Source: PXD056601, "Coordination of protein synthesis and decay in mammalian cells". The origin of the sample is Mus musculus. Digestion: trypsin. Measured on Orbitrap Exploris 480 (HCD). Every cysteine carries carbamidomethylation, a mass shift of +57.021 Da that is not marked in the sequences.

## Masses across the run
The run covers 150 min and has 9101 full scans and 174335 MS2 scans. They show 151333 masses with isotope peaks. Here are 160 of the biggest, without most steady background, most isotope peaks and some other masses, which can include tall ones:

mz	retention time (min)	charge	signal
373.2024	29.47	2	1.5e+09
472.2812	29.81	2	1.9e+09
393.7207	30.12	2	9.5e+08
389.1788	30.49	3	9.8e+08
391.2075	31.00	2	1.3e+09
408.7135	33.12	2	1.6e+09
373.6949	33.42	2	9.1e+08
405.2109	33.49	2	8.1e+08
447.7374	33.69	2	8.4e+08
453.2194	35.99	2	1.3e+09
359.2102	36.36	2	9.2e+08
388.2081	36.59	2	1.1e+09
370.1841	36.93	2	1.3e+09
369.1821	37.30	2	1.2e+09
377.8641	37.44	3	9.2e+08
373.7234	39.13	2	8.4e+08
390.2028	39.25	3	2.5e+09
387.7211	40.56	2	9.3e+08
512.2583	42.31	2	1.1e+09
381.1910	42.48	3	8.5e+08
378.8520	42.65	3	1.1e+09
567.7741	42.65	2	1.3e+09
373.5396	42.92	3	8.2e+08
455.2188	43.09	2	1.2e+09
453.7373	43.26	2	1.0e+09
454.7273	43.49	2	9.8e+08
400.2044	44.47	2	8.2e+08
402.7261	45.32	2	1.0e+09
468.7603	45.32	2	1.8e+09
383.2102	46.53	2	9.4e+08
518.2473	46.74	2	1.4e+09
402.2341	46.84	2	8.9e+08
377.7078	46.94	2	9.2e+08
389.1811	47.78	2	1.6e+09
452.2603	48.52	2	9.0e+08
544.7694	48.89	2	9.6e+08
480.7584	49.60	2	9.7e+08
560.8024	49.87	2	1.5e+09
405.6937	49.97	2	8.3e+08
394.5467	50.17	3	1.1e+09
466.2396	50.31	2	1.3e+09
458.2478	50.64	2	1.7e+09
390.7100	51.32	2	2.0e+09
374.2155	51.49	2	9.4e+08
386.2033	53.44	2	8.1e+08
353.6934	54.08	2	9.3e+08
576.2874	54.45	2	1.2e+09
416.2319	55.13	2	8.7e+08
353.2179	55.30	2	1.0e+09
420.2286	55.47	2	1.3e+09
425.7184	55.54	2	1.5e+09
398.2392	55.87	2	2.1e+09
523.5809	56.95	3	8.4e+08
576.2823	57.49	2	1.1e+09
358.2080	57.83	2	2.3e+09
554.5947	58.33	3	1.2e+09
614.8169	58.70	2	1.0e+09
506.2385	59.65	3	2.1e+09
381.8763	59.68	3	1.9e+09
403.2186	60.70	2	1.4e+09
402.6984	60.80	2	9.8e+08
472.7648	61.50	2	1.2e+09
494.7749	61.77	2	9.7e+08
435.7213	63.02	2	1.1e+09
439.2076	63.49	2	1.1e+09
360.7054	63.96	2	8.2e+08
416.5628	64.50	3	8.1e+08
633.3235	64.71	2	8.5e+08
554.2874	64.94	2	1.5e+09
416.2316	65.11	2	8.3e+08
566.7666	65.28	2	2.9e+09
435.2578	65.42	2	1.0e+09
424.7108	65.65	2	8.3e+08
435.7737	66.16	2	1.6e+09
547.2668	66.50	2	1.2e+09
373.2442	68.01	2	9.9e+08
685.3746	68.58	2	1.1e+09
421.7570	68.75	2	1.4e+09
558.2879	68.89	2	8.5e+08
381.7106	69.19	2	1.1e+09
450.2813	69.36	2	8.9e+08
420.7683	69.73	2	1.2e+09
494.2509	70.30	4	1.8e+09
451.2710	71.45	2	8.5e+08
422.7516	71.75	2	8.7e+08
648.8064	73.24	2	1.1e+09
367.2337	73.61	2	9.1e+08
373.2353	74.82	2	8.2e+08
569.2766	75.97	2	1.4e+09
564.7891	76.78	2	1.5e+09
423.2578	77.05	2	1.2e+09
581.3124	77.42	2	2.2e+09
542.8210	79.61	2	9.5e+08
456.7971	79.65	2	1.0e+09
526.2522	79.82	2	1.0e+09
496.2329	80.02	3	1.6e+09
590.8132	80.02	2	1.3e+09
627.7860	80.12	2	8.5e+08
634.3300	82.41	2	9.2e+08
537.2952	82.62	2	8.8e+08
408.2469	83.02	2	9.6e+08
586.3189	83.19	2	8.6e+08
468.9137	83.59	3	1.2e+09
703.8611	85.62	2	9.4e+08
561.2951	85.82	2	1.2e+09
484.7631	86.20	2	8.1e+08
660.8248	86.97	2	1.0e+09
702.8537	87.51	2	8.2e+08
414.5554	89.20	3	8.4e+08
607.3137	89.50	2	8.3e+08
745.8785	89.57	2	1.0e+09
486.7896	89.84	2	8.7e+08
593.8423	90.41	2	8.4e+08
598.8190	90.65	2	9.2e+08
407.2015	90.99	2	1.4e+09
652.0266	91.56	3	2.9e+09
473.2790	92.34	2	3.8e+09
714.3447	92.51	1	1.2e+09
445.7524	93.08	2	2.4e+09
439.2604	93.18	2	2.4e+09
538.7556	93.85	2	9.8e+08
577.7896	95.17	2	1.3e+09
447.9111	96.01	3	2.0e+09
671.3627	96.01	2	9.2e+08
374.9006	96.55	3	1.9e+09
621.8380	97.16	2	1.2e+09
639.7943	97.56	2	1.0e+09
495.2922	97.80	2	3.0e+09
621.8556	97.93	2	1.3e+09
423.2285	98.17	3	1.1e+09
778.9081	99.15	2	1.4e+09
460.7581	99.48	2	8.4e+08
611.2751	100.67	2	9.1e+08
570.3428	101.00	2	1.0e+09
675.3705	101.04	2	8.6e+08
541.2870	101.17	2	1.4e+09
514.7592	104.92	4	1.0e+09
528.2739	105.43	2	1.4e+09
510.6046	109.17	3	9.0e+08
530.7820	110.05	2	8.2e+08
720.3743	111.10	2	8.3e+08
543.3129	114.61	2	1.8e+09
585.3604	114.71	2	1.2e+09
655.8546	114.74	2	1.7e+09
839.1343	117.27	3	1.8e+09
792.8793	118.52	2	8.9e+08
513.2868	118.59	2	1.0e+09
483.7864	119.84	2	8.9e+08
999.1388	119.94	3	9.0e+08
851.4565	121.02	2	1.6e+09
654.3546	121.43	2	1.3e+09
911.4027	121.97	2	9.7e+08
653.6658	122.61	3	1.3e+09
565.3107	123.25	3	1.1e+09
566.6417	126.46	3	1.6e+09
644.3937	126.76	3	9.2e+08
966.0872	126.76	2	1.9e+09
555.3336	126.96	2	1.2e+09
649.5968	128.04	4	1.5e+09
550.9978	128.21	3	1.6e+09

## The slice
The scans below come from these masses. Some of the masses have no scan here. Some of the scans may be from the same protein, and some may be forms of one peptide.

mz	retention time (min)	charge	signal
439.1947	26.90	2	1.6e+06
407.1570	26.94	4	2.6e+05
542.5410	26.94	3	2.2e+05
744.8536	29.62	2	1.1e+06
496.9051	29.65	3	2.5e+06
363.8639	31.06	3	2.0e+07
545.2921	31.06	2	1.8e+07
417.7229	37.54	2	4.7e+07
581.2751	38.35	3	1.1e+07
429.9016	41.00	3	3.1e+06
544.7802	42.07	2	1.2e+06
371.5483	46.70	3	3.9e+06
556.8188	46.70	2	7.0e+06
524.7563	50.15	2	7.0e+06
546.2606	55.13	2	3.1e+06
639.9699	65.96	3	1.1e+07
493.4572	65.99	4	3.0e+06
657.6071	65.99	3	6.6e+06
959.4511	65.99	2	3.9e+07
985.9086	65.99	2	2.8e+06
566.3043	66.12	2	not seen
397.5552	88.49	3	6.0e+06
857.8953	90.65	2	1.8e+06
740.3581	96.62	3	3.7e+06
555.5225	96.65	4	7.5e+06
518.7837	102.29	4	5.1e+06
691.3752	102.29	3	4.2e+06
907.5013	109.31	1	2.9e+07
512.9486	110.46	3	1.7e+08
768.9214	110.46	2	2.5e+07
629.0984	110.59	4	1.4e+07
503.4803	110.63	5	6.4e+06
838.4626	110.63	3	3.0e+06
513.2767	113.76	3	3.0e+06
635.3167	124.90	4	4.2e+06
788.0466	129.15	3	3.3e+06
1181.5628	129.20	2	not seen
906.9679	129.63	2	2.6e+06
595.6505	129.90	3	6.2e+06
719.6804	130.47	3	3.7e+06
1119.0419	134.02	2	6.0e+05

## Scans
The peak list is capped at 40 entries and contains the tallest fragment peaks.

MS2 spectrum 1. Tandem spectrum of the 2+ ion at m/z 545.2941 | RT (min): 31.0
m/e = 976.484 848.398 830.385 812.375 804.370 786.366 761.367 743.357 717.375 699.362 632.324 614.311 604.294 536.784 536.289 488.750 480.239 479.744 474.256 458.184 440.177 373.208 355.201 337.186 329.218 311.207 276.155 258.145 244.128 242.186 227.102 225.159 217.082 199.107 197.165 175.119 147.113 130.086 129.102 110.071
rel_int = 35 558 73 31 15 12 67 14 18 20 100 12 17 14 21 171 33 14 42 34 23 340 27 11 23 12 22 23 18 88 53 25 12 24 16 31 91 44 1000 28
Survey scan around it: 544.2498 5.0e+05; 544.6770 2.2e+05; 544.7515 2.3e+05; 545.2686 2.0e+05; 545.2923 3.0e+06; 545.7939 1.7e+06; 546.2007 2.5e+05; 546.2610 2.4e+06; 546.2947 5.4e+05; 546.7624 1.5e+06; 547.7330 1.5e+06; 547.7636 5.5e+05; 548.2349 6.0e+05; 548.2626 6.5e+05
Identified fragments: 147.113 y1, 276.155 y2, 373.208 y3, 474.256 y4, 632.324 y6, 761.367 y7, 848.398 y8, 488.750 y9(2+), 242.186 b2, 329.218 b3, 258.145 b5(2+), 717.375 b7, 129.102 y1-H2O, 130.086 y1-NH3, 355.201 y3-H2O, 614.311 y6-H2O, 743.357 y7-H2O, 830.385 y8-H2O, 479.744 y9-H2O(2+), 480.239 y9-NH3(2+), 225.159 b2-NH3, 311.207 b3-H2O, 699.362 b7-H2O, 536.289 parent-H2O(2+), 536.784 parent-NH3(2+), 199.107 int. TP, 217.082 int. SE, 227.102 int. PE
Best candidate: LKSEGTTPEK
Estimated confidence: near certain, 99%

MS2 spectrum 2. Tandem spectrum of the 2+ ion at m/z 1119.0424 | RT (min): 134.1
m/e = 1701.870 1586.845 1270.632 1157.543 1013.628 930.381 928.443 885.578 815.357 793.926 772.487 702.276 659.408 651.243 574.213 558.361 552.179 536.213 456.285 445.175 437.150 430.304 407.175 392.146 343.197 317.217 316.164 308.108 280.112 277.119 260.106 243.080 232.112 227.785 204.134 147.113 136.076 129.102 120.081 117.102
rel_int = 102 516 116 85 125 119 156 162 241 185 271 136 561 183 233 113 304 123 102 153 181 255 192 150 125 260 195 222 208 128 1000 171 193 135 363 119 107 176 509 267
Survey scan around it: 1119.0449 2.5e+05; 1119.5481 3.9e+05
Identified fragments: 147.113 y1, 204.134 y2, 317.217 y3, 430.304 y4, 558.361 y5, 659.408 y6, 772.487 y7, 885.578 y8, 1013.628 y9, 1586.845 y13, 793.926 y13(2+), 1701.870 y14, 260.106 b2, 407.175 b3, 536.213 b4, 651.243 b5, 129.102 y1-H2O, 232.112 a2, 277.119 int. FE, 280.112 int. CF-CO, 308.108 int. CF, 343.197 int. ITQ, 392.146 int. FED, 437.150 int. CFE, 445.175 int. PEW[+31.9898], 456.285 int. QLIT, 552.179 int. CFED, 574.213 int. PEW[+31.9898]E, 702.276 int. PEW[+31.9898]EQ, 815.357 int. PEW[+31.9898]EQL, 120.081 immonium F
Best candidate: VCFEDPEW[+31.9898]EQLITQLLGK
Estimated confidence: very likely, 85%

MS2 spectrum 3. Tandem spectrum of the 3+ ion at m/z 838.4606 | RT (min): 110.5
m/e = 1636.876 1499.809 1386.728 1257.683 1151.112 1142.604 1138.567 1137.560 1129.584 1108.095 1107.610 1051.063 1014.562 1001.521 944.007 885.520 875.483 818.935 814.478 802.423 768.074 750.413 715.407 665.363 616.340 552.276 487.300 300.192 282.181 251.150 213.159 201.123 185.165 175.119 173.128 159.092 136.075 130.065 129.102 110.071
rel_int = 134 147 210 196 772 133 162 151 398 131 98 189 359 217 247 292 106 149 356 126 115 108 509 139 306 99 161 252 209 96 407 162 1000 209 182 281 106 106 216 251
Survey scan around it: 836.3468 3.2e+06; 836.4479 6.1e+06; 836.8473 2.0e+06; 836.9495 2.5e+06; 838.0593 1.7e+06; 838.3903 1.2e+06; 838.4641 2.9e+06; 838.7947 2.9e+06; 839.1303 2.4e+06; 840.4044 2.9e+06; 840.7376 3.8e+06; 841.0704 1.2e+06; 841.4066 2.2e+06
Identified fragments: 175.119 y1, 487.300 y4, 616.340 y5, 715.407 y6, 814.478 y7, 885.520 y8, 1129.584 y10, 1257.683 y11, 1386.728 y12, 1636.876 y14, 818.935 y14(2+), 875.483 y15(2+), 944.007 y16(2+), 1001.521 y17(2+), 1051.063 y18(2+), 1107.610 y19(2+), 1151.112 y20(2+), 213.159 b2, 300.192 b3, 1014.562 b9, 1499.809 b13, 750.413 b13(2+), 1142.604 y20-NH3(2+), 282.181 b3-H2O, 185.165 a2, 173.128 int. SL-CO, 201.123 int. SL, 251.150 int. HL, 110.071 immonium H
Best candidate: LVSLVDHLHLEKDEAVVEQIAR
Estimated confidence: near certain, 99%

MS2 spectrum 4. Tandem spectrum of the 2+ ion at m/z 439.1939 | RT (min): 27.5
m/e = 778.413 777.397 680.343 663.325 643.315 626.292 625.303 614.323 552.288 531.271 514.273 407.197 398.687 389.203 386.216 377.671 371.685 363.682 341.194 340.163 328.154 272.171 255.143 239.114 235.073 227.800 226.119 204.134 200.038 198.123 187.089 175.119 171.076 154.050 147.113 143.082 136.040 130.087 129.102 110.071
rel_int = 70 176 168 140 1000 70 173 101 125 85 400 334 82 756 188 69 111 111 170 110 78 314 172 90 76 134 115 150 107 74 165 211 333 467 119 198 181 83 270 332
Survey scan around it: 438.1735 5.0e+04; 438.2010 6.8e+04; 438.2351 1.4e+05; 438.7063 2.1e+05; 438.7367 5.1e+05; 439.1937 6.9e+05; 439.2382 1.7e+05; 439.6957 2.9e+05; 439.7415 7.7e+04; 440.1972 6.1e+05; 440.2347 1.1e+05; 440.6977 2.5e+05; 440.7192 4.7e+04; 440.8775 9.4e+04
Identified fragments: 175.119 y1, 272.171 y2, 386.216 y3, 514.273 y4, 643.315 y5, 235.073 b2, 255.143 y2-NH3, 625.303 y5-H2O, 626.292 y5-NH3, 171.076 b2-CH4SO, 407.197 parent-CH4SO(2+), 340.163 int. QNP
Best candidate: SM[+15.9949]EQNPR
Estimated confidence: near certain, 99%

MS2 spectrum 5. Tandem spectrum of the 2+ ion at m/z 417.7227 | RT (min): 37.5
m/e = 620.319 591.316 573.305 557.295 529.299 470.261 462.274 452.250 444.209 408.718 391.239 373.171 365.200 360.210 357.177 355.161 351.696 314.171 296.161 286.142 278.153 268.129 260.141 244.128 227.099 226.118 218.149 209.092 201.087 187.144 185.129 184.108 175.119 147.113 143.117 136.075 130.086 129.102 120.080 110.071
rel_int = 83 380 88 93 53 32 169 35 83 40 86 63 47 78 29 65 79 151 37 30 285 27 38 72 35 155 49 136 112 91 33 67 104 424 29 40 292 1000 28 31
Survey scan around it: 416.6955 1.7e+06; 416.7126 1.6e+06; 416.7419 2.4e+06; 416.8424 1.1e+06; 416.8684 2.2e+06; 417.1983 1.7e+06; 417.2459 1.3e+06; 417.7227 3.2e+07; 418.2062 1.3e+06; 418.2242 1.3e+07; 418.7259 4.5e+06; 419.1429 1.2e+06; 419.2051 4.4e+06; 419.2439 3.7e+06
Identified fragments: 147.113 y1, 278.153 y2, 391.239 y3, 462.274 y4, 591.316 y5, 296.161 y5(2+), 360.210 y6(2+), 244.128 b2, 373.171 b3, 444.209 b4, 557.295 b5, 129.102 y1-H2O, 130.086 y1-NH3, 260.141 y2-H2O, 573.305 y5-H2O, 351.696 y6-NH3(2+), 226.118 b2-H2O, 227.099 b2-NH3, 355.161 b3-H2O, 529.299 a5, 408.718 parent-H2O(2+), 185.129 int. AL, 201.087 int. EA, 314.171 int. EAL
Best candidate: DKEALMK
Estimated confidence: near certain, 99%

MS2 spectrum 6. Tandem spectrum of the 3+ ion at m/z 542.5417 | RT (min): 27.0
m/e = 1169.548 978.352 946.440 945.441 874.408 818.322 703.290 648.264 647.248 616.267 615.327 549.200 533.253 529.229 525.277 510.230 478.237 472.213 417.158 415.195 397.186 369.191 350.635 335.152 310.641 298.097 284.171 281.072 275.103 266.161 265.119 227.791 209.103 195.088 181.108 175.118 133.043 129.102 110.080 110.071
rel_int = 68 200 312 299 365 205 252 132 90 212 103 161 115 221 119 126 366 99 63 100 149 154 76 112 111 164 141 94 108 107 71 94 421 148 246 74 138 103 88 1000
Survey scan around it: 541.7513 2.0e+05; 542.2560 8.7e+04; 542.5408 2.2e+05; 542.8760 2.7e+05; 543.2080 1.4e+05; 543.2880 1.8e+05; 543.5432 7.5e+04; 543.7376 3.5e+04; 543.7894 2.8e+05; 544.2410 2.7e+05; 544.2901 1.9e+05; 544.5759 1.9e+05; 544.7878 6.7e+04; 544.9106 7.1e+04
Identified fragments: 175.118 y1, 335.152 y2, 472.213 y3, 529.229 y4, 265.119 y4(2+), 616.267 y5, 703.290 y6, 818.322 y7, 978.352 y8, 298.097 b2, 549.200 b5, 275.103 b5(2+), 648.264 b6, 133.043 a1, 195.088 int. HG, 110.071 immonium H
Best candidate: CHGHGVCDSSGHCR
Estimated confidence: near certain, 99%

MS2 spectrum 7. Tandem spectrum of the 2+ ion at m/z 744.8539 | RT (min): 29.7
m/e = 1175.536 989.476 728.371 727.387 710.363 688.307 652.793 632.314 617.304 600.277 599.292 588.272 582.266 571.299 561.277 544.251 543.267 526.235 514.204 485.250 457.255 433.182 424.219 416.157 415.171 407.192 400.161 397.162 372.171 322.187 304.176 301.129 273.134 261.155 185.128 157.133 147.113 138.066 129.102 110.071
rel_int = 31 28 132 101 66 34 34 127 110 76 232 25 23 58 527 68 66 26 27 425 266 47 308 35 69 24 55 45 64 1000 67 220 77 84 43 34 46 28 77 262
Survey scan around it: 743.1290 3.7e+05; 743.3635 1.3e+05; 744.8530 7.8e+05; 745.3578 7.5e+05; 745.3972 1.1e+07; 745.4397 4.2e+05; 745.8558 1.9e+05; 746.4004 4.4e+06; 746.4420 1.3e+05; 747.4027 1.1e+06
Identified fragments: 147.113 y1, 989.476 y8, 1175.536 y10, 588.272 y10(2+), 652.793 y11(2+), 688.307 y12(2+), 185.128 b2, 129.102 y1-H2O, 157.133 a2
Best candidate: LAEGESDNRNQQK
Estimated confidence: very likely, 90%

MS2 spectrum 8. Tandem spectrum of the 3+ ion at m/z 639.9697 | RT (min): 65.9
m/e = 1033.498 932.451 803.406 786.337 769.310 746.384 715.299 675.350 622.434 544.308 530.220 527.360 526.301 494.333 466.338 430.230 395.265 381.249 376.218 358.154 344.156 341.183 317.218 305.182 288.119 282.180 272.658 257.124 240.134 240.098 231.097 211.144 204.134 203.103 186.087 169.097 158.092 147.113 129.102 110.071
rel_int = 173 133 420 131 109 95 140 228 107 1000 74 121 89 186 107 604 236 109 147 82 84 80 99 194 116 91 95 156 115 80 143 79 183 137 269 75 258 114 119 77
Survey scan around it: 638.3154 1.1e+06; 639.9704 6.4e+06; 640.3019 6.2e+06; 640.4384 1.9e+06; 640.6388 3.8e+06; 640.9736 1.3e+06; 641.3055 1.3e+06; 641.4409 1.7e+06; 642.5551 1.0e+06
Identified fragments: 147.113 y1, 204.134 y2, 305.182 y3, 376.218 y4, 544.308 y6, 272.658 y6(2+), 675.350 y7, 746.384 y8, 803.406 y9, 932.451 y10, 1033.498 y11, 186.087 b2, 257.124 b3, 344.156 b4, 715.299 b7, 786.337 b8, 129.102 y1-H2O, 430.230 y5-NH3, 526.301 y6-H2O, 240.098 b3-NH3, 769.310 b8-NH3, 158.092 a2, 169.097 int. PA, 203.103 int. TE-CO, 231.097 int. TE, 240.134 int. PAA, 288.119 int. TEG, 341.183 int. PAAT
Best candidate: NAASQQDAVTEGAMPAATGK
Estimated confidence: near certain, 99%

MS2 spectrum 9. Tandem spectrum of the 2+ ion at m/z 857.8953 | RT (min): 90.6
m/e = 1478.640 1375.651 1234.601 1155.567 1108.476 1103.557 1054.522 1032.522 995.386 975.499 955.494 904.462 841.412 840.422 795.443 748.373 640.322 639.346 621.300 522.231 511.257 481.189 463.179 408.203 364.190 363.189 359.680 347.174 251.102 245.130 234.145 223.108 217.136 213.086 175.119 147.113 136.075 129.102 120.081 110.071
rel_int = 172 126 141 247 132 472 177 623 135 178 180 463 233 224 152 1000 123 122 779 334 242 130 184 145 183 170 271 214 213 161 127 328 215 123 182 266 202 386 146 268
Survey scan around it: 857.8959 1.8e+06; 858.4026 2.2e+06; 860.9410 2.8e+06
Identified fragments: 175.119 y1, 748.373 y7, 904.462 y9, 975.499 y10, 1032.522 y11, 1103.557 y12, 1234.601 y13, 251.102 b2, 481.189 b4, 463.179 b4-H2O, 223.108 a2, 245.130 int. PF, 120.081 immonium F, 136.075 immonium Y
Best candidate: SYETMAGAGVPFSANGR
Estimated confidence: near certain, 99%

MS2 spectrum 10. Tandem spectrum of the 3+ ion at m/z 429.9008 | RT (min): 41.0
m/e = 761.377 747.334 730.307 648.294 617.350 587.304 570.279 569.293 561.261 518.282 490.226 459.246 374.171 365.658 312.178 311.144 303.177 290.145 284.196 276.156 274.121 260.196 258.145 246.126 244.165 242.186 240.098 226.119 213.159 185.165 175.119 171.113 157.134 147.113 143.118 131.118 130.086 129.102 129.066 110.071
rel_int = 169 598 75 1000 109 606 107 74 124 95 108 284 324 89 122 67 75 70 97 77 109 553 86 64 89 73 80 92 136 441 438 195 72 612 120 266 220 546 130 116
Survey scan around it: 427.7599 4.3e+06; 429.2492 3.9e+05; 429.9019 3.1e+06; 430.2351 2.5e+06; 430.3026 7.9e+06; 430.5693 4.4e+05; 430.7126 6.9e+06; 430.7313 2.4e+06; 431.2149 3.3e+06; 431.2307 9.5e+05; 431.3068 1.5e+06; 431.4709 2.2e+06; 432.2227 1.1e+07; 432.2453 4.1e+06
Identified fragments: 147.113 y1, 276.156 y2, 518.282 y4, 617.350 y5, 129.102 y1-H2O, 130.086 y1-NH3, 258.145 y2-H2O, 240.098 b2-NH3
Best candidate: QQTANKVEIEK
Estimated confidence: very likely, 90%

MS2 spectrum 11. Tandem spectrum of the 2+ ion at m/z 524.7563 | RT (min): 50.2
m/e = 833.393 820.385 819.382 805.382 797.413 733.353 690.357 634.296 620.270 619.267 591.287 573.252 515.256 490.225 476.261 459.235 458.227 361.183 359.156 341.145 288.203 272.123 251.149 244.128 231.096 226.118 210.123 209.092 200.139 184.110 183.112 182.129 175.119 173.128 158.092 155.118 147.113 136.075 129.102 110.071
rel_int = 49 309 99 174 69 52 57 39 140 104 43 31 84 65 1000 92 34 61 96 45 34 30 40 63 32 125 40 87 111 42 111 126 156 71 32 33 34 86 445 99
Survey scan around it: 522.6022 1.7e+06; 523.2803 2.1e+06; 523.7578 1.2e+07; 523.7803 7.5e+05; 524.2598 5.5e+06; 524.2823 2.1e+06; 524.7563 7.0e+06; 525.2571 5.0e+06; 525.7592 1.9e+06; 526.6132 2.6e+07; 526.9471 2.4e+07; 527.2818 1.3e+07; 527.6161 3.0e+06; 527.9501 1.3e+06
Identified fragments: 175.119 y1, 476.261 y4, 591.287 y5, 690.357 y6, 805.382 y7, 244.128 b2, 359.156 b3, 458.227 b4, 573.252 b5, 158.092 y1-NH3, 459.235 y4-NH3, 226.118 b2-H2O, 341.145 b3-H2O
Best candidate: DKDVDPGFR
Estimated confidence: near certain, 99%

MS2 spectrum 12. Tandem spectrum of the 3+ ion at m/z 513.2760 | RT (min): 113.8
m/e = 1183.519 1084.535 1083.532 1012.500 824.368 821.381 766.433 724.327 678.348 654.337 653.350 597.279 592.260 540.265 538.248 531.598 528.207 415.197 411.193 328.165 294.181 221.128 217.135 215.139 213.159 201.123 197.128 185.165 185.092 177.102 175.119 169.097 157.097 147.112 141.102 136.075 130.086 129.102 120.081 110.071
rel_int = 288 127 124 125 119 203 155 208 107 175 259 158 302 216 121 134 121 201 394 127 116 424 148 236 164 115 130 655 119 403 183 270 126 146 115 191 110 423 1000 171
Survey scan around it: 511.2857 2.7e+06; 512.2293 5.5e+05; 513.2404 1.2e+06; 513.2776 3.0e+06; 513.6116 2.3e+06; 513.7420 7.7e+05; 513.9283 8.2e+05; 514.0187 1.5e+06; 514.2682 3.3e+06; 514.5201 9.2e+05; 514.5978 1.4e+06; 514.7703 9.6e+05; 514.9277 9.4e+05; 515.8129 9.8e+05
Identified fragments: 175.119 y1, 540.265 y4, 653.350 y5, 766.433 y6, 1012.500 y8, 1083.532 y9, 213.159 b2, 654.337 y11-H2O(2+), 185.165 a2, 110.071 immonium H, 1084.535 y9 13C
Best candidate: LVQ[+0.9840]LADMLLNHNR
Estimated confidence: very likely, 85%
Other candidates: LVQLADMLLNHNR isolated at M+1 [long shot, 10%]
Either deamidation, or the instrument picked a heavier isotope.

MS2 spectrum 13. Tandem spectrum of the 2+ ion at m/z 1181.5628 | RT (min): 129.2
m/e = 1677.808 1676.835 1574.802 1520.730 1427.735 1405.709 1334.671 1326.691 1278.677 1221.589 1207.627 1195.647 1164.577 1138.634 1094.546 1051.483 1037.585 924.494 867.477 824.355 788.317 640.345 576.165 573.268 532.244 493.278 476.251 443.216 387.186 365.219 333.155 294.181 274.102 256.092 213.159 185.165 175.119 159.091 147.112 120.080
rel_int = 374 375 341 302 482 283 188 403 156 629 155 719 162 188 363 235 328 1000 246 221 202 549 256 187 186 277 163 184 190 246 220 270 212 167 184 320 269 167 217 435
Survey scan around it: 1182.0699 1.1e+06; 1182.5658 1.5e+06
Identified fragments: 147.112 y1, 294.181 y2, 365.219 y3, 493.278 y4, 640.345 y5, 867.477 y8, 924.494 y9, 1037.585 y10, 1138.634 y11, 1195.647 y12, 1326.691 y13, 1427.735 y14, 1574.802 y15, 213.159 b2, 443.216 b4, 788.317 b8, 476.251 y4-NH3, 185.165 a2, 333.155 int. GGAF, 120.080 immonium F
Best candidate: IVDDCGGAFTMGTIGGGIFQAFK
Estimated confidence: near certain, 99%
Probable co-eluting peptide: GSELWLGVDALGLNIYEQNDR, 2+, precursor 1181.58. Ions: 175.119 y1, 274.102 b3, 387.186 b4, 532.244 y4, 573.268 b5, 824.355 y6, 1051.483 y8, 1221.589 y10, 1334.671 y11, 1405.709 y12, 1520.730 y13, 1676.835 y15

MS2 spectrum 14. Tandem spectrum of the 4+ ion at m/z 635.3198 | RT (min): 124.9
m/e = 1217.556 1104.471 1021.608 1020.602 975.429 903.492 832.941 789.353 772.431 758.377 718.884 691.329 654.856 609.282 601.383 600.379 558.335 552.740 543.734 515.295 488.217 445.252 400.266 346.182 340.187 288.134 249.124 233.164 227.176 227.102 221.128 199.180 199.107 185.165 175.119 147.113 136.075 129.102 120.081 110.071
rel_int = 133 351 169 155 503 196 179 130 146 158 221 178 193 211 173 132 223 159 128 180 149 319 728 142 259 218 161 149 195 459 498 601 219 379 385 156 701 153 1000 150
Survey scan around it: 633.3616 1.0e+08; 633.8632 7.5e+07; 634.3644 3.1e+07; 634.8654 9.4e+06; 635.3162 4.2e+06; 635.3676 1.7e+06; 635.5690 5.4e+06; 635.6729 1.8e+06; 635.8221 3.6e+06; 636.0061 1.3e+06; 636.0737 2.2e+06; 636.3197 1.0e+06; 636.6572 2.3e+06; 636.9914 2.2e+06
Identified fragments: 175.119 y1, 400.266 y3, 515.295 y4, 758.377 y6, 975.429 y8, 488.217 y8(2+), 1104.471 y9, 552.740 y9(2+), 1217.556 y10, 609.282 y10(2+), 227.176 b2, 543.734 y9-H2O(2+), 199.180 a2, 199.107 int. PE-CO, 221.128 int. TF-CO, 227.102 int. PE, 249.124 int. TF, 340.187 int. IPE, 691.329 int. PEISTY, 120.081 immonium F, 136.075 immonium Y
Best candidate: IIPEISTYVGTFLEGCQDDPKR
Estimated confidence: very likely, 90%

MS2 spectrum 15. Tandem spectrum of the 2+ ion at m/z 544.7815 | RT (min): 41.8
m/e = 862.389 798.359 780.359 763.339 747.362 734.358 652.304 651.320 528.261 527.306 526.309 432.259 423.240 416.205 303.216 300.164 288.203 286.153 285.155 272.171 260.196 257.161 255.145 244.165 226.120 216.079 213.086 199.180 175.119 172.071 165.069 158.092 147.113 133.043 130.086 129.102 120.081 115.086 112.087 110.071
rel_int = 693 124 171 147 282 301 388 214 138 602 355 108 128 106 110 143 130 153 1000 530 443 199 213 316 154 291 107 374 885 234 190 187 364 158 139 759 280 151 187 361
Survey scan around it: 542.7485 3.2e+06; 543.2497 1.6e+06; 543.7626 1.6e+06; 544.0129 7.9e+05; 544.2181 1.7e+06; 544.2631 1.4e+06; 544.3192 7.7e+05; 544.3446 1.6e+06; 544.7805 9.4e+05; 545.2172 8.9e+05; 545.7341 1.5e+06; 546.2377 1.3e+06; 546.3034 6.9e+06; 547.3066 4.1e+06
Identified fragments: 175.119 y1, 303.216 y2, 432.259 y3, 747.362 y6, 862.389 y7, 158.092 y1-NH3, 199.180 a2, 112.087 immonium R-NH3
Best candidate: LIDAEDEKR
Estimated confidence: near certain, 99%

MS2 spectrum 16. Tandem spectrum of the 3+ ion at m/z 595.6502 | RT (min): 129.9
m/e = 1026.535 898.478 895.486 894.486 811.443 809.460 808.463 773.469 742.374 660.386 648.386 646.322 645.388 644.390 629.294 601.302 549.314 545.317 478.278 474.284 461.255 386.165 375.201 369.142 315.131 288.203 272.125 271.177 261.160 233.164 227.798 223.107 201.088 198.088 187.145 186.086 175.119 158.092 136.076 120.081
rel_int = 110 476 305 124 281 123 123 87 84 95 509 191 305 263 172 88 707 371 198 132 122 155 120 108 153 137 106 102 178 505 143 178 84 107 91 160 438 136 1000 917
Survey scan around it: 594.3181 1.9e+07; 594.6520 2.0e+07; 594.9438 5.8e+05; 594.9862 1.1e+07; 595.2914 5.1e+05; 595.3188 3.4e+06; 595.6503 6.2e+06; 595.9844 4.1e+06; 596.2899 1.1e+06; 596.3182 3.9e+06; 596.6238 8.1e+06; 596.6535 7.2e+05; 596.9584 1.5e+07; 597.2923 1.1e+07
Identified fragments: 175.119 y1, 288.203 y2, 478.278 y3, 549.314 y4, 648.386 y5, 811.443 y6, 898.478 y7, 1026.535 y8, 261.160 b2, 375.201 b3, 646.322 b6, 158.092 y1-NH3, 271.177 y2-NH3, 461.255 y3-NH3, 629.294 b6-NH3, 742.374 b7-NH3, 233.164 a2, 186.086 int. NA, 201.088 int. AE, 272.125 int. AEA, 315.131 int. NAE, 386.165 int. NAEA, 120.081 immonium F, 136.076 immonium Y
Best candidate: FLNAEALQSYVAW[+3.9949]LR
Estimated confidence: very likely, 90%

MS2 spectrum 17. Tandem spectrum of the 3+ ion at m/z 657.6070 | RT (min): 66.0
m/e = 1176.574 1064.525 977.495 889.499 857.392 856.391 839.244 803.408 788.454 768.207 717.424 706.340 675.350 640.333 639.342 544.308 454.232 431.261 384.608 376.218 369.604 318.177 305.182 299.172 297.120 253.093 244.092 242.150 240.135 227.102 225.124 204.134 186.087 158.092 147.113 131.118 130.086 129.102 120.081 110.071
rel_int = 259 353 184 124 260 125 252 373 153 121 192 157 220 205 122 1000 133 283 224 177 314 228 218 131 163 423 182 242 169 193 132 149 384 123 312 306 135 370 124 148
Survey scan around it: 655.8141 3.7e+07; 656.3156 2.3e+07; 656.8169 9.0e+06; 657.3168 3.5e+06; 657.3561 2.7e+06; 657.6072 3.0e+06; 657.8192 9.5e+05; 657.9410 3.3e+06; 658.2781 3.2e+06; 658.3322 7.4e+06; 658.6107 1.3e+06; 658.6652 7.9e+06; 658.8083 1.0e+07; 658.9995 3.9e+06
Compared with scan 8, this peptide measures about 52.91 Da heavier. Recurring here: that scan's b2, y1, y2, y3, y4, y6, y7 and y9. Shifted by that mass: that scan's b7 to 768.207, b8 to 839.244.
Identified fragments: 147.113 y1, 204.134 y2, 305.182 y3, 376.218 y4, 544.308 y6, 675.350 y7, 803.408 y9, 186.087 b2, 768.207 b7, 839.244 b8, 129.102 y1-H2O, 130.086 y1-NH3, 158.092 a2, 240.135 int. PAA
Best candidate: NAASQQDAVTEGAMPAATGK plus an iron(III) ion in place of three protons (+52.911 Da), site not determined
Estimated confidence: very likely, 90%

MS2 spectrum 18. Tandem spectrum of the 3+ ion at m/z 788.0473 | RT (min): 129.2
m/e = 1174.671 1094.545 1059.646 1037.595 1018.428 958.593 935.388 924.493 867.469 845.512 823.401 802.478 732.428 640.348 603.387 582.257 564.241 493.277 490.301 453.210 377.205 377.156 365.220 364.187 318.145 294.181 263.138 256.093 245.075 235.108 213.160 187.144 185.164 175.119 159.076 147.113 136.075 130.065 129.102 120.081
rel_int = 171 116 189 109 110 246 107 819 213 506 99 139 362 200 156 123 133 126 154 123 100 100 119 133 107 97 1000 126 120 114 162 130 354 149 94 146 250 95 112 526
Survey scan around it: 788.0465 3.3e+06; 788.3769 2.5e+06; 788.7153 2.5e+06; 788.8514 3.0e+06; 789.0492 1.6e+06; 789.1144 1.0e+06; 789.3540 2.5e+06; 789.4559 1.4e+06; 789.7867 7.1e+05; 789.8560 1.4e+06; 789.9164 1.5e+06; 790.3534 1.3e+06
The same neutral mass as scan 13, at another charge and at about the same time. Shared peaks include scan 13's b2, y1, y2, y3, y4, y5, y8 and y9.
Identified fragments: 147.113 y1, 294.181 y2, 365.220 y3, 493.277 y4, 640.348 y5, 867.469 y8, 924.493 y9, 213.160 b2, 935.388 b9, 129.102 y1-H2O, 1018.428 b10-H2O, 185.164 a2, 120.081 immonium F
Best candidate: IVDDCGGAFTMGTIGGGIFQAFK
Estimated confidence: very likely, 90%

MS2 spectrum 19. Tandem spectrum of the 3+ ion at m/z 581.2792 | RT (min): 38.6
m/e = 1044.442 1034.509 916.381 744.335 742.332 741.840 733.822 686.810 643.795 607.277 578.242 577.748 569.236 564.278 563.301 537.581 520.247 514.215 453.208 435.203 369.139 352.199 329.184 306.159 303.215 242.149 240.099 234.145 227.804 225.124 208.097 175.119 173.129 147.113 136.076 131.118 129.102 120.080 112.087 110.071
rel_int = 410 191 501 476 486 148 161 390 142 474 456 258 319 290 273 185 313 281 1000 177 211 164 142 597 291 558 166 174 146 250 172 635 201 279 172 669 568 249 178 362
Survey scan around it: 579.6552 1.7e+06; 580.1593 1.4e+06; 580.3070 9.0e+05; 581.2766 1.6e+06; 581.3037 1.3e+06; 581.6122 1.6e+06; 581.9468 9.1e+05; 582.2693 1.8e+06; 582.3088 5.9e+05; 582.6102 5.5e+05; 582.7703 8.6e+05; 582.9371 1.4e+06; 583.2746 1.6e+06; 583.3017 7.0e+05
Identified fragments: 175.119 y1, 520.247 y5, 607.277 y6, 744.335 y7, 916.381 y9, 1044.442 y10, 686.810 y13(2+), 242.149 b2, 514.215 y10-NH3(2+), 577.748 y11-H2O(2+), 578.242 y11-NH3(2+), 741.840 y14-H2O(2+), 742.332 y14-NH3(2+), 225.124 b2-NH3, 352.199 b3-H2O, 110.071 immonium H, 112.087 immonium R-NH3
Best candidate: LQQSLQQGN[+0.9840]HSSGSNR
Estimated confidence: very likely, 95%

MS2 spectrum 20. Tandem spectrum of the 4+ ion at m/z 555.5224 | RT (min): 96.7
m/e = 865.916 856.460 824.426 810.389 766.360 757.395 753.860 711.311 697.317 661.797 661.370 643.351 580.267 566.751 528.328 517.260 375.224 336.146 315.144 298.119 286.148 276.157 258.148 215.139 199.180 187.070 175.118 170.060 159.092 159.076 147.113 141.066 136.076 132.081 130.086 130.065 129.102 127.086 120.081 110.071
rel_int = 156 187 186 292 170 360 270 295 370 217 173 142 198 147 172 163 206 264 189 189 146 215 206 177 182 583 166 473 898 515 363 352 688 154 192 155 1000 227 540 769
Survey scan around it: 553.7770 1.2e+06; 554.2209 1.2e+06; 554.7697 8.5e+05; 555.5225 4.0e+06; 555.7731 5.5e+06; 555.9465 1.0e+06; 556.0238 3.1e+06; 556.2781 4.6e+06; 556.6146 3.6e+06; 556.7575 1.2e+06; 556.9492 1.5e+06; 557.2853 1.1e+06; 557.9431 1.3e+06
Identified fragments: 147.113 y1, 276.157 y2, 375.224 y3, 661.797 y11(2+), 697.317 y12(2+), 753.860 y13(2+), 810.389 y14(2+), 187.070 b2, 129.102 y1-H2O, 130.086 y1-NH3, 865.916 y15-NH3(2+), 159.076 a2, 258.148 a3, 315.144 int. WQ, 110.071 immonium H, 159.092 immonium W
Best candidate: GEVWQLLAGCHNNDHLVEK
Estimated confidence: very likely, 90%

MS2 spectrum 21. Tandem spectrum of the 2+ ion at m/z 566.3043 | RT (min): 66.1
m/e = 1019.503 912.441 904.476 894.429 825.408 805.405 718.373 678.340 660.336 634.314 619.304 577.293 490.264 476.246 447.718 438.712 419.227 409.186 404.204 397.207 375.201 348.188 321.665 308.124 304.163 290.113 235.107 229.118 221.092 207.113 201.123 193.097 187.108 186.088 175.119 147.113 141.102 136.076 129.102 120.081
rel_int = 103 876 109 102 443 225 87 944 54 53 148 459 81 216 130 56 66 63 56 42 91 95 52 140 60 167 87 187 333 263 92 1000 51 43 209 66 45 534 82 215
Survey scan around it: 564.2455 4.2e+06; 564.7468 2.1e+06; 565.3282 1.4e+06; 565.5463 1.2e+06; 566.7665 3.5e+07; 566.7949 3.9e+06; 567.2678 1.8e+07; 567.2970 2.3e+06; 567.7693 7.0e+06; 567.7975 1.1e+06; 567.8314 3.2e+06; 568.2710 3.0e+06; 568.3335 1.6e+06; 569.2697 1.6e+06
Identified fragments: 147.113 y1, 186.088 b2, 129.102 y1-H2O
Best candidate: GQSLNAVDISK
Estimated confidence: toss-up, 55%
Other candidates: QGRRGVSESR [long shot, 5%]; ARRLMEAER [long shot, 5%]
More than one peptide fits the precursor and some of the fragments.
Probable co-eluting peptide: GYSFTTTAER, 2+, precursor 566.77. Ions: 175.119 y1, 221.092 b2, 304.163 y2, 308.124 b3, 375.201 y3, 476.246 y4, 577.293 y5, 678.340 y6, 825.408 y7, 912.441 y8

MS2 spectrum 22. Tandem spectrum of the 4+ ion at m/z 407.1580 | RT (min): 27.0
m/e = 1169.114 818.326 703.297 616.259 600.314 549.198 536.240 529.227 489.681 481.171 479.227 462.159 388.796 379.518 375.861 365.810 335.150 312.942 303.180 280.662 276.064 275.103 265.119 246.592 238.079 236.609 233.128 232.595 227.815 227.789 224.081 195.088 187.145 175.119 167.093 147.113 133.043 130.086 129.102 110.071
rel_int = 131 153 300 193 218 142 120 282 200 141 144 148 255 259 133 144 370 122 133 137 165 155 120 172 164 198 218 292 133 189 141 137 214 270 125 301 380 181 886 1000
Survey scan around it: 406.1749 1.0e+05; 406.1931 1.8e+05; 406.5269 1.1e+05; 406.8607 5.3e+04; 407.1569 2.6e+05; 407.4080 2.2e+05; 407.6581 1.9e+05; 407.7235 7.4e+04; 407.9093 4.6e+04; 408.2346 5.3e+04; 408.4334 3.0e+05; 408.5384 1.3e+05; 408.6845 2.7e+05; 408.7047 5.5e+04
The same neutral mass as scan 6, at another charge and at about the same time. Recurring here: scan 6's b5(2+), y1, y2, y4, y4(2+), y5, y6 and y7.
Identified fragments: 175.119 y1, 335.150 y2, 236.609 y3(2+), 529.227 y4, 265.119 y4(2+), 616.259 y5, 703.297 y6, 818.326 y7, 489.681 y8(2+), 246.592 b4(2+), 549.198 b5, 275.103 b5(2+), 462.159 b8(2+), 481.171 y8-NH3(2+), 133.043 a1, 167.093 int. HG-CO, 195.088 int. HG, 276.064 int. CD, 110.071 immonium H
Best candidate: CHGHGVCDSSGHCR
Estimated confidence: near certain, 99%

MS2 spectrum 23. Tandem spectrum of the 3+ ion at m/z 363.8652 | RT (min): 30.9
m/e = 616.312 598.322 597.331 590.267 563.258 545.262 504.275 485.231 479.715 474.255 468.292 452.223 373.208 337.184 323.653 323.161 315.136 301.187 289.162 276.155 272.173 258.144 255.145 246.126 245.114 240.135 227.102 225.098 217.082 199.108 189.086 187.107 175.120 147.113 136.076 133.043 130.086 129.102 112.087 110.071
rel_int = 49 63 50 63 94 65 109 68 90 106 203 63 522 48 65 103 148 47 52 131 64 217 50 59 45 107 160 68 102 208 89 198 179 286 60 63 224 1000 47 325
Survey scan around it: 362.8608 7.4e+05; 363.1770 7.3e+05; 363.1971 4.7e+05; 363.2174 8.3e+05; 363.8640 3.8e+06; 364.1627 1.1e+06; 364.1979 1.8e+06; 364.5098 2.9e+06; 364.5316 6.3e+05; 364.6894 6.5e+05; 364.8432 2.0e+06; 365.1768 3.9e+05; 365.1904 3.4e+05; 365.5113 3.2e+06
Same neutral mass as scan 1, at another charge and at about the same time. The peaks in common include that scan's b5(2+), y1, y2, y3 and y4.
Identified fragments: 147.113 y1, 276.155 y2, 373.208 y3, 187.107 y3(2+), 474.255 y4, 258.144 b5(2+), 129.102 y1-H2O, 130.086 y1-NH3, 598.322 b6-H2O
Best candidate: LKSEGTTPEK
Estimated confidence: near certain, 99%

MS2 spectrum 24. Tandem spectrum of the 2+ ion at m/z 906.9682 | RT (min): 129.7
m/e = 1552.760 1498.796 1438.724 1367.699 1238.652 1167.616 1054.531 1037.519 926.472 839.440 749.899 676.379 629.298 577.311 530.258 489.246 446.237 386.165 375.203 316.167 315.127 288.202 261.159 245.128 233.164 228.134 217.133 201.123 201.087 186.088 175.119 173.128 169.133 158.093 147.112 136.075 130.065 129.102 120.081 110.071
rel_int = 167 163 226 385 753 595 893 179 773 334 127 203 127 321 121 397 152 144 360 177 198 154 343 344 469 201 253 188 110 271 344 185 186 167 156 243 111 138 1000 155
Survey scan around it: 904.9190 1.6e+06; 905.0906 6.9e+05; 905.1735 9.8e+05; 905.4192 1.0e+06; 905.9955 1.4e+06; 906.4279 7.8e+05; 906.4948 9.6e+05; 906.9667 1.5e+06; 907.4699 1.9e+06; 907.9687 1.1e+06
Against scan 16, this peptide measures about 27.99 Da heavier. Shared peaks include that scan's b2, b3, y1 and y2. Moved by the same mass: scan 16's y4 to 577.311, y5 to 676.379, y6 to 839.440, y7 to 926.472, y8 to 1054.531.
Identified fragments: 175.119 y1, 288.202 y2, 577.311 y4, 676.379 y5, 839.440 y6, 926.472 y7, 1054.531 y8, 1167.616 y9, 1238.652 y10, 1367.699 y11, 1438.724 y12, 1552.760 y13, 261.159 b2, 375.203 b3, 446.237 b4, 158.093 y1-NH3, 489.246 y3-NH3, 629.298 b6-NH3, 233.164 a2, 186.088 int. NA, 201.087 int. AE, 228.134 int. LN, 315.127 int. NAE, 386.165 int. NAEA, 120.081 immonium F, 136.075 immonium Y
Best candidate: FLNAEALQSYVAW[+31.9898]LR
Estimated confidence: very likely, 90%

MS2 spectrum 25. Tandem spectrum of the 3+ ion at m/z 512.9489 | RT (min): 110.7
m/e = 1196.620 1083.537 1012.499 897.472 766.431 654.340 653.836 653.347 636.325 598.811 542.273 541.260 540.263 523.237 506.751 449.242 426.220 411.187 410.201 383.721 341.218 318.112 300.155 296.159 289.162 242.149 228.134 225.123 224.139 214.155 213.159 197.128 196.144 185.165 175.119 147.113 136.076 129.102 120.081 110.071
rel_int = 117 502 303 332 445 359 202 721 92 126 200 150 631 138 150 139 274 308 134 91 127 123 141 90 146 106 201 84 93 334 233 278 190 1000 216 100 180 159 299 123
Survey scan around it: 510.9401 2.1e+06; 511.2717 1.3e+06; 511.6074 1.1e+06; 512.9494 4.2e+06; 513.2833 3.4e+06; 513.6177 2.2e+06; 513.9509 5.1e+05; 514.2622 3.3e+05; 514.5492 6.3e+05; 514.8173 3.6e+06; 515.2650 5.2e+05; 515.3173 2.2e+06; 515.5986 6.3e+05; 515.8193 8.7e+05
Compared with scan 12, the neutral mass is about 0.98 Da lighter. Shared peaks include that scan's b2, y1, y4, y5, y6, y8 and y9.
Identified fragments: 175.119 y1, 289.162 y2, 426.220 y3, 540.263 y4, 653.347 y5, 766.431 y6, 383.721 y6(2+), 897.472 y7, 449.242 y7(2+), 1012.499 y8, 506.751 y8(2+), 1083.537 y9, 542.273 y9(2+), 1196.620 y10, 598.811 y10(2+), 213.159 b2, 341.218 b3, 523.237 y4-NH3, 636.325 y5-NH3, 653.836 y11-H2O(2+), 185.165 a2, 214.155 int. QL-CO, 228.134 int. VQ, 242.149 int. QL, 300.155 int. LAD, 318.112 int. ADM, 110.071 immonium H
Best candidate: LVQLADMLLNHNR
Estimated confidence: near certain, 99%

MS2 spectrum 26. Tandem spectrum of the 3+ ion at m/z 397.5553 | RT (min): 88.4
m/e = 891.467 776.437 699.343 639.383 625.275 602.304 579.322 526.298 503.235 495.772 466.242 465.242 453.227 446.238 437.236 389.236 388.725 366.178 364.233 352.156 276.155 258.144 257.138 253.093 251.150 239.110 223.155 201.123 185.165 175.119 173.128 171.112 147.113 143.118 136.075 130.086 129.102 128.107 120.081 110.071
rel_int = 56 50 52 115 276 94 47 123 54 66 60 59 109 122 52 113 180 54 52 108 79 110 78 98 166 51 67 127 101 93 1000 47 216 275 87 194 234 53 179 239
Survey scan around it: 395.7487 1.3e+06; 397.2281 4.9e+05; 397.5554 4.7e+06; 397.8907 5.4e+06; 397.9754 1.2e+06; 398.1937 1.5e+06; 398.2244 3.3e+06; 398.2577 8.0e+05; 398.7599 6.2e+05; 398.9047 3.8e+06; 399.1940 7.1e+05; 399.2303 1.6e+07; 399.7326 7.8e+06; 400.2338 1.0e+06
Identified fragments: 147.113 y1, 276.155 y2, 389.236 y3, 526.298 y4, 639.383 y5, 776.437 y6, 388.725 y6(2+), 891.467 y7, 446.238 y7(2+), 495.772 y8(2+), 201.123 b2, 129.102 y1-H2O, 130.086 y1-NH3, 258.144 y2-H2O, 437.236 y7-H2O(2+), 173.128 a2, 223.155 int. HL-CO, 251.150 int. HL, 253.093 int. DH, 364.233 int. LHL, 366.178 int. DHL, 465.242 int. LVDH, 503.235 int. DHLH, 110.071 immonium H
Best candidate: SLVDHLHLEK
Estimated confidence: near certain, 99%

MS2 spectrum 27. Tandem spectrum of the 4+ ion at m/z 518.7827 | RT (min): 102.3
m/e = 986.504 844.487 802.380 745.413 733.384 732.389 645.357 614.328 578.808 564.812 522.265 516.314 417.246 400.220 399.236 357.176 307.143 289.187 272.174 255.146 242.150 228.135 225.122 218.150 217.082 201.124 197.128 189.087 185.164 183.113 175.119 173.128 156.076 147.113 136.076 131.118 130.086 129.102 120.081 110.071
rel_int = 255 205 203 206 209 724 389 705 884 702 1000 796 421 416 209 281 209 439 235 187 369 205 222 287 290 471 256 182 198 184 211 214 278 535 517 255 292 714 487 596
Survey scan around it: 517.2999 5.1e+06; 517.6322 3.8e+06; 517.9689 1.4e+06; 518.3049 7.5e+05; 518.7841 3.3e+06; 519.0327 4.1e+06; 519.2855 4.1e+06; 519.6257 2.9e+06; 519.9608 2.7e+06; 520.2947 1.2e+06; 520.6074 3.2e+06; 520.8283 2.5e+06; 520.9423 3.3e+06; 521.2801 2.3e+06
Identified fragments: 147.113 y1, 218.150 y2, 289.187 y3, 417.246 y4, 516.314 y5, 645.357 y6, 732.389 y7, 242.150 b2, 357.176 b3, 986.504 b8, 522.265 b9(2+), 578.808 b10(2+), 614.328 b11(2+), 129.102 y1-H2O, 130.086 y1-NH3, 201.124 y2-NH3, 399.236 y4-H2O, 400.220 y4-NH3, 225.122 b2-NH3, 189.087 int. SE-CO, 217.082 int. SE, 228.135 int. VQ, 110.071 immonium H
Best candidate: IQDLEHHLGLALSEVQAAK
Estimated confidence: near certain, 99%

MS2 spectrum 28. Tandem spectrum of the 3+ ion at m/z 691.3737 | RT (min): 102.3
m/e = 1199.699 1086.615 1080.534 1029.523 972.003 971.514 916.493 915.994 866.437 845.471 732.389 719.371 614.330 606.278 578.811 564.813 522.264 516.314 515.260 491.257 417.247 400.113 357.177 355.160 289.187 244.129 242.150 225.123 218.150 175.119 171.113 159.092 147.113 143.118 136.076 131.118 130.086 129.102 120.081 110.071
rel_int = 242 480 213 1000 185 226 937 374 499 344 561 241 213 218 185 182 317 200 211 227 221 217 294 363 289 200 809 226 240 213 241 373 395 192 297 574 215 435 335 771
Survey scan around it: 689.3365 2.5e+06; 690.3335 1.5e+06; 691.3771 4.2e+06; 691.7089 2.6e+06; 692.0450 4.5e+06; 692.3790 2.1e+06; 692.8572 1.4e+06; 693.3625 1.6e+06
Same neutral mass as scan 27, at another charge and at about the same time. The peaks in common include that scan's b10(2+), b11(2+), y1, y2, y3, y4, y5 and y7.
Identified fragments: 147.113 y1, 218.150 y2, 289.187 y3, 417.247 y4, 516.314 y5, 732.389 y7, 845.471 y8, 1086.615 y11, 1199.699 y12, 915.994 y17(2+), 242.150 b2, 357.177 b3, 522.264 b9(2+), 578.811 b10(2+), 614.330 b11(2+), 129.102 y1-H2O, 130.086 y1-NH3, 971.514 y18-NH3(2+), 225.123 b2-NH3, 143.118 int. LG-CO, 171.113 int. LG, 110.071 immonium H
Best candidate: IQDLEHHLGLALSEVQAAK
Estimated confidence: near certain, 99%

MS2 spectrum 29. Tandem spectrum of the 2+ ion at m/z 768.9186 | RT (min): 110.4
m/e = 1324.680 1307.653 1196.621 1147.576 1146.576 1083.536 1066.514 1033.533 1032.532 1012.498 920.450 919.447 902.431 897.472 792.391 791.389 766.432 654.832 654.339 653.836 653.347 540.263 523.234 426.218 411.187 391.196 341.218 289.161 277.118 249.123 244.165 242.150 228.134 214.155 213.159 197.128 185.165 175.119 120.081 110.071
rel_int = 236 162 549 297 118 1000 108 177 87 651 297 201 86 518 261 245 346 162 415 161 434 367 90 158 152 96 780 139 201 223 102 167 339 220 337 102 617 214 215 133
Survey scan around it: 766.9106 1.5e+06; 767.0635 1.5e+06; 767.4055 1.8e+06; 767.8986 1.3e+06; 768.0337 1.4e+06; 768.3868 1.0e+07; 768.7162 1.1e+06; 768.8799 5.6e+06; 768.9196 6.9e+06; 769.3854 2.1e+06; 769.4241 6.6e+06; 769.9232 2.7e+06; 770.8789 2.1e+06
The same neutral mass as scan 25, at another charge and at about the same time. The peaks in common include that scan's y3, y4, y5, y6, y7, y8, y9 and y10.
Identified fragments: 175.119 y1, 289.161 y2, 426.218 y3, 540.263 y4, 653.347 y5, 766.432 y6, 897.472 y7, 1012.498 y8, 1083.536 y9, 1196.621 y10, 1324.680 y11, 213.159 b2, 341.218 b3, 523.234 y4-NH3, 1066.514 y9-NH3, 1307.653 y11-NH3, 653.836 y11-H2O(2+), 185.165 a2, 214.155 int. QL-CO, 228.134 int. VQ, 242.150 int. QL, 110.071 immonium H
Best candidate: LVQLADMLLNHNR
Estimated confidence: near certain, 99%

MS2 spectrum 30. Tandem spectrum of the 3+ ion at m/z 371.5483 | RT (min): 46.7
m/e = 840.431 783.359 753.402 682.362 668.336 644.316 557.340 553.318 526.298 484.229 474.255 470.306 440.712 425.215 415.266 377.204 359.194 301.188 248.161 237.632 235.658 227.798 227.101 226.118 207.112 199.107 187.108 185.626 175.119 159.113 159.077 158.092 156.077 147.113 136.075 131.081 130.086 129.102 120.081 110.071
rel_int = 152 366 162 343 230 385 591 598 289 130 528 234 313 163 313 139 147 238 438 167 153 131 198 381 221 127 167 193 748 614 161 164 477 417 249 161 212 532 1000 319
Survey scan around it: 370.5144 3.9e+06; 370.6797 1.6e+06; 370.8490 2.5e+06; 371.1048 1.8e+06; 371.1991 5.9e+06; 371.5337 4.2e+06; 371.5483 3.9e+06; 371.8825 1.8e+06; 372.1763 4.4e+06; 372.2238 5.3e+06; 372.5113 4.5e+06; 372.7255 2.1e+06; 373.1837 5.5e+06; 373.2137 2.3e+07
Identified fragments: 147.113 y1, 248.161 y2, 377.204 y3, 474.255 y4, 237.632 y4(2+), 301.188 b3, 526.298 b5, 129.102 y1-H2O, 130.086 y1-NH3, 359.194 y3-H2O
Best candidate: KATPQIPETK
Estimated confidence: near certain, 99%

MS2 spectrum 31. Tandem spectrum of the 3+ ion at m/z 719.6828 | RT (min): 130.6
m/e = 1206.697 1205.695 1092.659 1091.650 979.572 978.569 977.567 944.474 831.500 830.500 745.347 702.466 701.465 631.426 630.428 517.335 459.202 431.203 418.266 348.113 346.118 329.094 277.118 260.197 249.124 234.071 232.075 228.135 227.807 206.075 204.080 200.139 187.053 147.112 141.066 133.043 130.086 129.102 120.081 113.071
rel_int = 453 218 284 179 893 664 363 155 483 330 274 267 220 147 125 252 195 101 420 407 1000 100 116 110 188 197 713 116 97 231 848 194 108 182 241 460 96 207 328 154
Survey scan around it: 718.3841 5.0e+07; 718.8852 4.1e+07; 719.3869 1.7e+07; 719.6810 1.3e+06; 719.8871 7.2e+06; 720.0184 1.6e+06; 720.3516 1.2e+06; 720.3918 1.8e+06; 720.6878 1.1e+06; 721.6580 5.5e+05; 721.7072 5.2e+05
Identified fragments: 745.347 y6, 944.474 y8, 277.118 b2, 249.124 a2, 120.081 immonium F
Best candidate: EFLDFFWDIAKPDQETR
Estimated confidence: toss-up, 60%
Probable co-eluting peptide: CANLFEALVGTLK, 2+, precursor 718.38. Ions: 147.112 y1, 232.075 b2, 260.197 y2, 346.118 b3, 418.266 y4, 459.202 b4, 517.335 y5, 830.500 y8, 977.567 y9

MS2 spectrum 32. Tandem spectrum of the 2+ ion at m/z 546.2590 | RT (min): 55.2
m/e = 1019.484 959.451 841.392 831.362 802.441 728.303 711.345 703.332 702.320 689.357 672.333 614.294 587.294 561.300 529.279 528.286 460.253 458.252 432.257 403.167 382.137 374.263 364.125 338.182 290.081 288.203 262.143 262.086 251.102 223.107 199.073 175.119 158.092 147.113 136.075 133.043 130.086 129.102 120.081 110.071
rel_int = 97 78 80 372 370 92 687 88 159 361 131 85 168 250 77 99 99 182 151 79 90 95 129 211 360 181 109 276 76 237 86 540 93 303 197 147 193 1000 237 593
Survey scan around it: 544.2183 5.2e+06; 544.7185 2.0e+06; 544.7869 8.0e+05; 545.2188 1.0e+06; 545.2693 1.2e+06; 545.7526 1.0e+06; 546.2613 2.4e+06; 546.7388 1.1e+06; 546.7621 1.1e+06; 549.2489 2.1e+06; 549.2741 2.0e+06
Identified fragments: 175.119 y1, 432.257 y4, 561.300 y5, 689.357 y6, 802.441 y7, 290.081 b2, 403.167 b3, 158.092 y1-NH3, 672.333 y6-NH3, 133.043 a1, 262.086 a2
Best candidate: CEIQEAVSR
Estimated confidence: near certain, 99%

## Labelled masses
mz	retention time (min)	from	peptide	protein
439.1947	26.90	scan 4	SM[+15.9949]EQNPR	Mybbp1a
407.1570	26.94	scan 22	CHGHGVCDSSGHCR	Adam15
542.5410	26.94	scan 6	CHGHGVCDSSGHCR	Adam15
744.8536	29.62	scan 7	LAEGESDNRNQQK	Mta2
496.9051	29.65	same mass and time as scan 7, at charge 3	LAEGESDNRNQQK	Mta2
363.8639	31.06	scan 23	LKSEGTTPEK	Mybbp1a
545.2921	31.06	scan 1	LKSEGTTPEK	Mybbp1a
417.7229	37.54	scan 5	DKEALMK	Mybbp1a
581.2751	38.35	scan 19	LQQSLQQGN[+0.9840]HSSGSNR	Mybbp1a
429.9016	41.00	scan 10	QQTANKVEIEK	Rabgap1
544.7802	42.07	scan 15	LIDAEDEKR	Rabgap1
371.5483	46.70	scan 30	KATPQIPETK	Mybbp1a
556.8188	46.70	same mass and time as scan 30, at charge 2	KATPQIPETK	Mybbp1a
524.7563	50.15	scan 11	DKDVDPGFR	Mybbp1a
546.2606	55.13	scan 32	CEIQEAVSR	Rabgap1
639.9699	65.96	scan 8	NAASQQDAVTEGAMPAATGK	Mybbp1a
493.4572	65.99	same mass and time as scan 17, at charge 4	NAASQQDAVTEGAMPAATGK + an iron(III) ion in place of three protons (+52.911 Da) (site open)	Mybbp1a
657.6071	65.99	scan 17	NAASQQDAVTEGAMPAATGK with an iron(III) ion in place of three protons (+52.911 Da); the site is not settled	Mybbp1a
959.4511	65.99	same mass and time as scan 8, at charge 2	NAASQQDAVTEGAMPAATGK	Mybbp1a
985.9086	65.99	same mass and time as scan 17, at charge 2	NAASQQDAVTEGAMPAATGK plus an iron(III) ion in place of three protons (+52.911 Da), site not determined	Mybbp1a
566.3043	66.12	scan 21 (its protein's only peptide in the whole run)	GQSLNAVDISK (uncertain)	Farp2, if the peptide is right (rests on one peptide)
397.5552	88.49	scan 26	SLVDHLHLEK	Mybbp1a
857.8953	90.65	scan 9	SYETMAGAGVPFSANGR	Mta2
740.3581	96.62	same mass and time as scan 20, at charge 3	GEVWQLLAGCHNNDHLVEK	Rabgap1
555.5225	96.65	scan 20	GEVWQLLAGCHNNDHLVEK	Rabgap1
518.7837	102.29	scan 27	IQDLEHHLGLALSEVQAAK	Rabgap1
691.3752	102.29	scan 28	IQDLEHHLGLALSEVQAAK	Rabgap1
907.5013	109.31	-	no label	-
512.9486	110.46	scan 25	LVQLADMLLNHNR	Mybbp1a
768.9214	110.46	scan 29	LVQLADMLLNHNR	Mybbp1a
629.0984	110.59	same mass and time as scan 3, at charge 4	LVSLVDHLHLEKDEAVVEQIAR	Mybbp1a
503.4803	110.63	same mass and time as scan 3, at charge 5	LVSLVDHLHLEKDEAVVEQIAR	Mybbp1a
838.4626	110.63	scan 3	LVSLVDHLHLEKDEAVVEQIAR	Mybbp1a
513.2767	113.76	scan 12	LVQ[+0.9840]LADMLLNHNR	Mybbp1a
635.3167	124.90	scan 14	IIPEISTYVGTFLEGCQDDPKR	Mybbp1a
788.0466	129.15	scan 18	IVDDCGGAFTMGTIGGGIFQAFK	Timm17a
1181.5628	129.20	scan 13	IVDDCGGAFTMGTIGGGIFQAFK	Timm17a
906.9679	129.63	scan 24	FLNAEALQSYVAW[+31.9898]LR	Mybbp1a
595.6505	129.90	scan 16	FLNAEALQSYVAW[+3.9949]LR	Mybbp1a
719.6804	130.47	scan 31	EFLDFFWDIAKPDQETR (uncertain)	Mybbp1a, if the peptide is right
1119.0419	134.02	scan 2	VCFEDPEW[+31.9898]EQLITQLLGK	Mybbp1a

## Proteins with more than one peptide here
- Scans 1, 2, 3, 4, 5, 8, 11, 12, 14, 16, 17, 19, 23, 24, 25, 26, 29 and 30: 13 peptides of Myb-binding protein 1A (Mybbp1a, Q7TPV4). These scans cover residues 150-156, 346-367, 395-409, 454-475, 487-496, 543-555, 625-631, 748-756, 1042-1059, 1116-1131 and 1185-1214 of its 1344 residues. Scan 31 may belong here too.
- Scans 7 and 9: 2 peptides of Metastasis-associated protein MTA2 (Mta2, Q9R190). These scans cover residues 161-173 and 561-577 of its 668 residues.
- Scans 10, 15, 20, 27, 28 and 32: 5 peptides of Rab GTPase-activating protein 1 (Rabgap1, A2AWA9). These scans cover residues 245-253, 568-586, 890-898, 946-956 and 1023-1041 of its 1064 residues.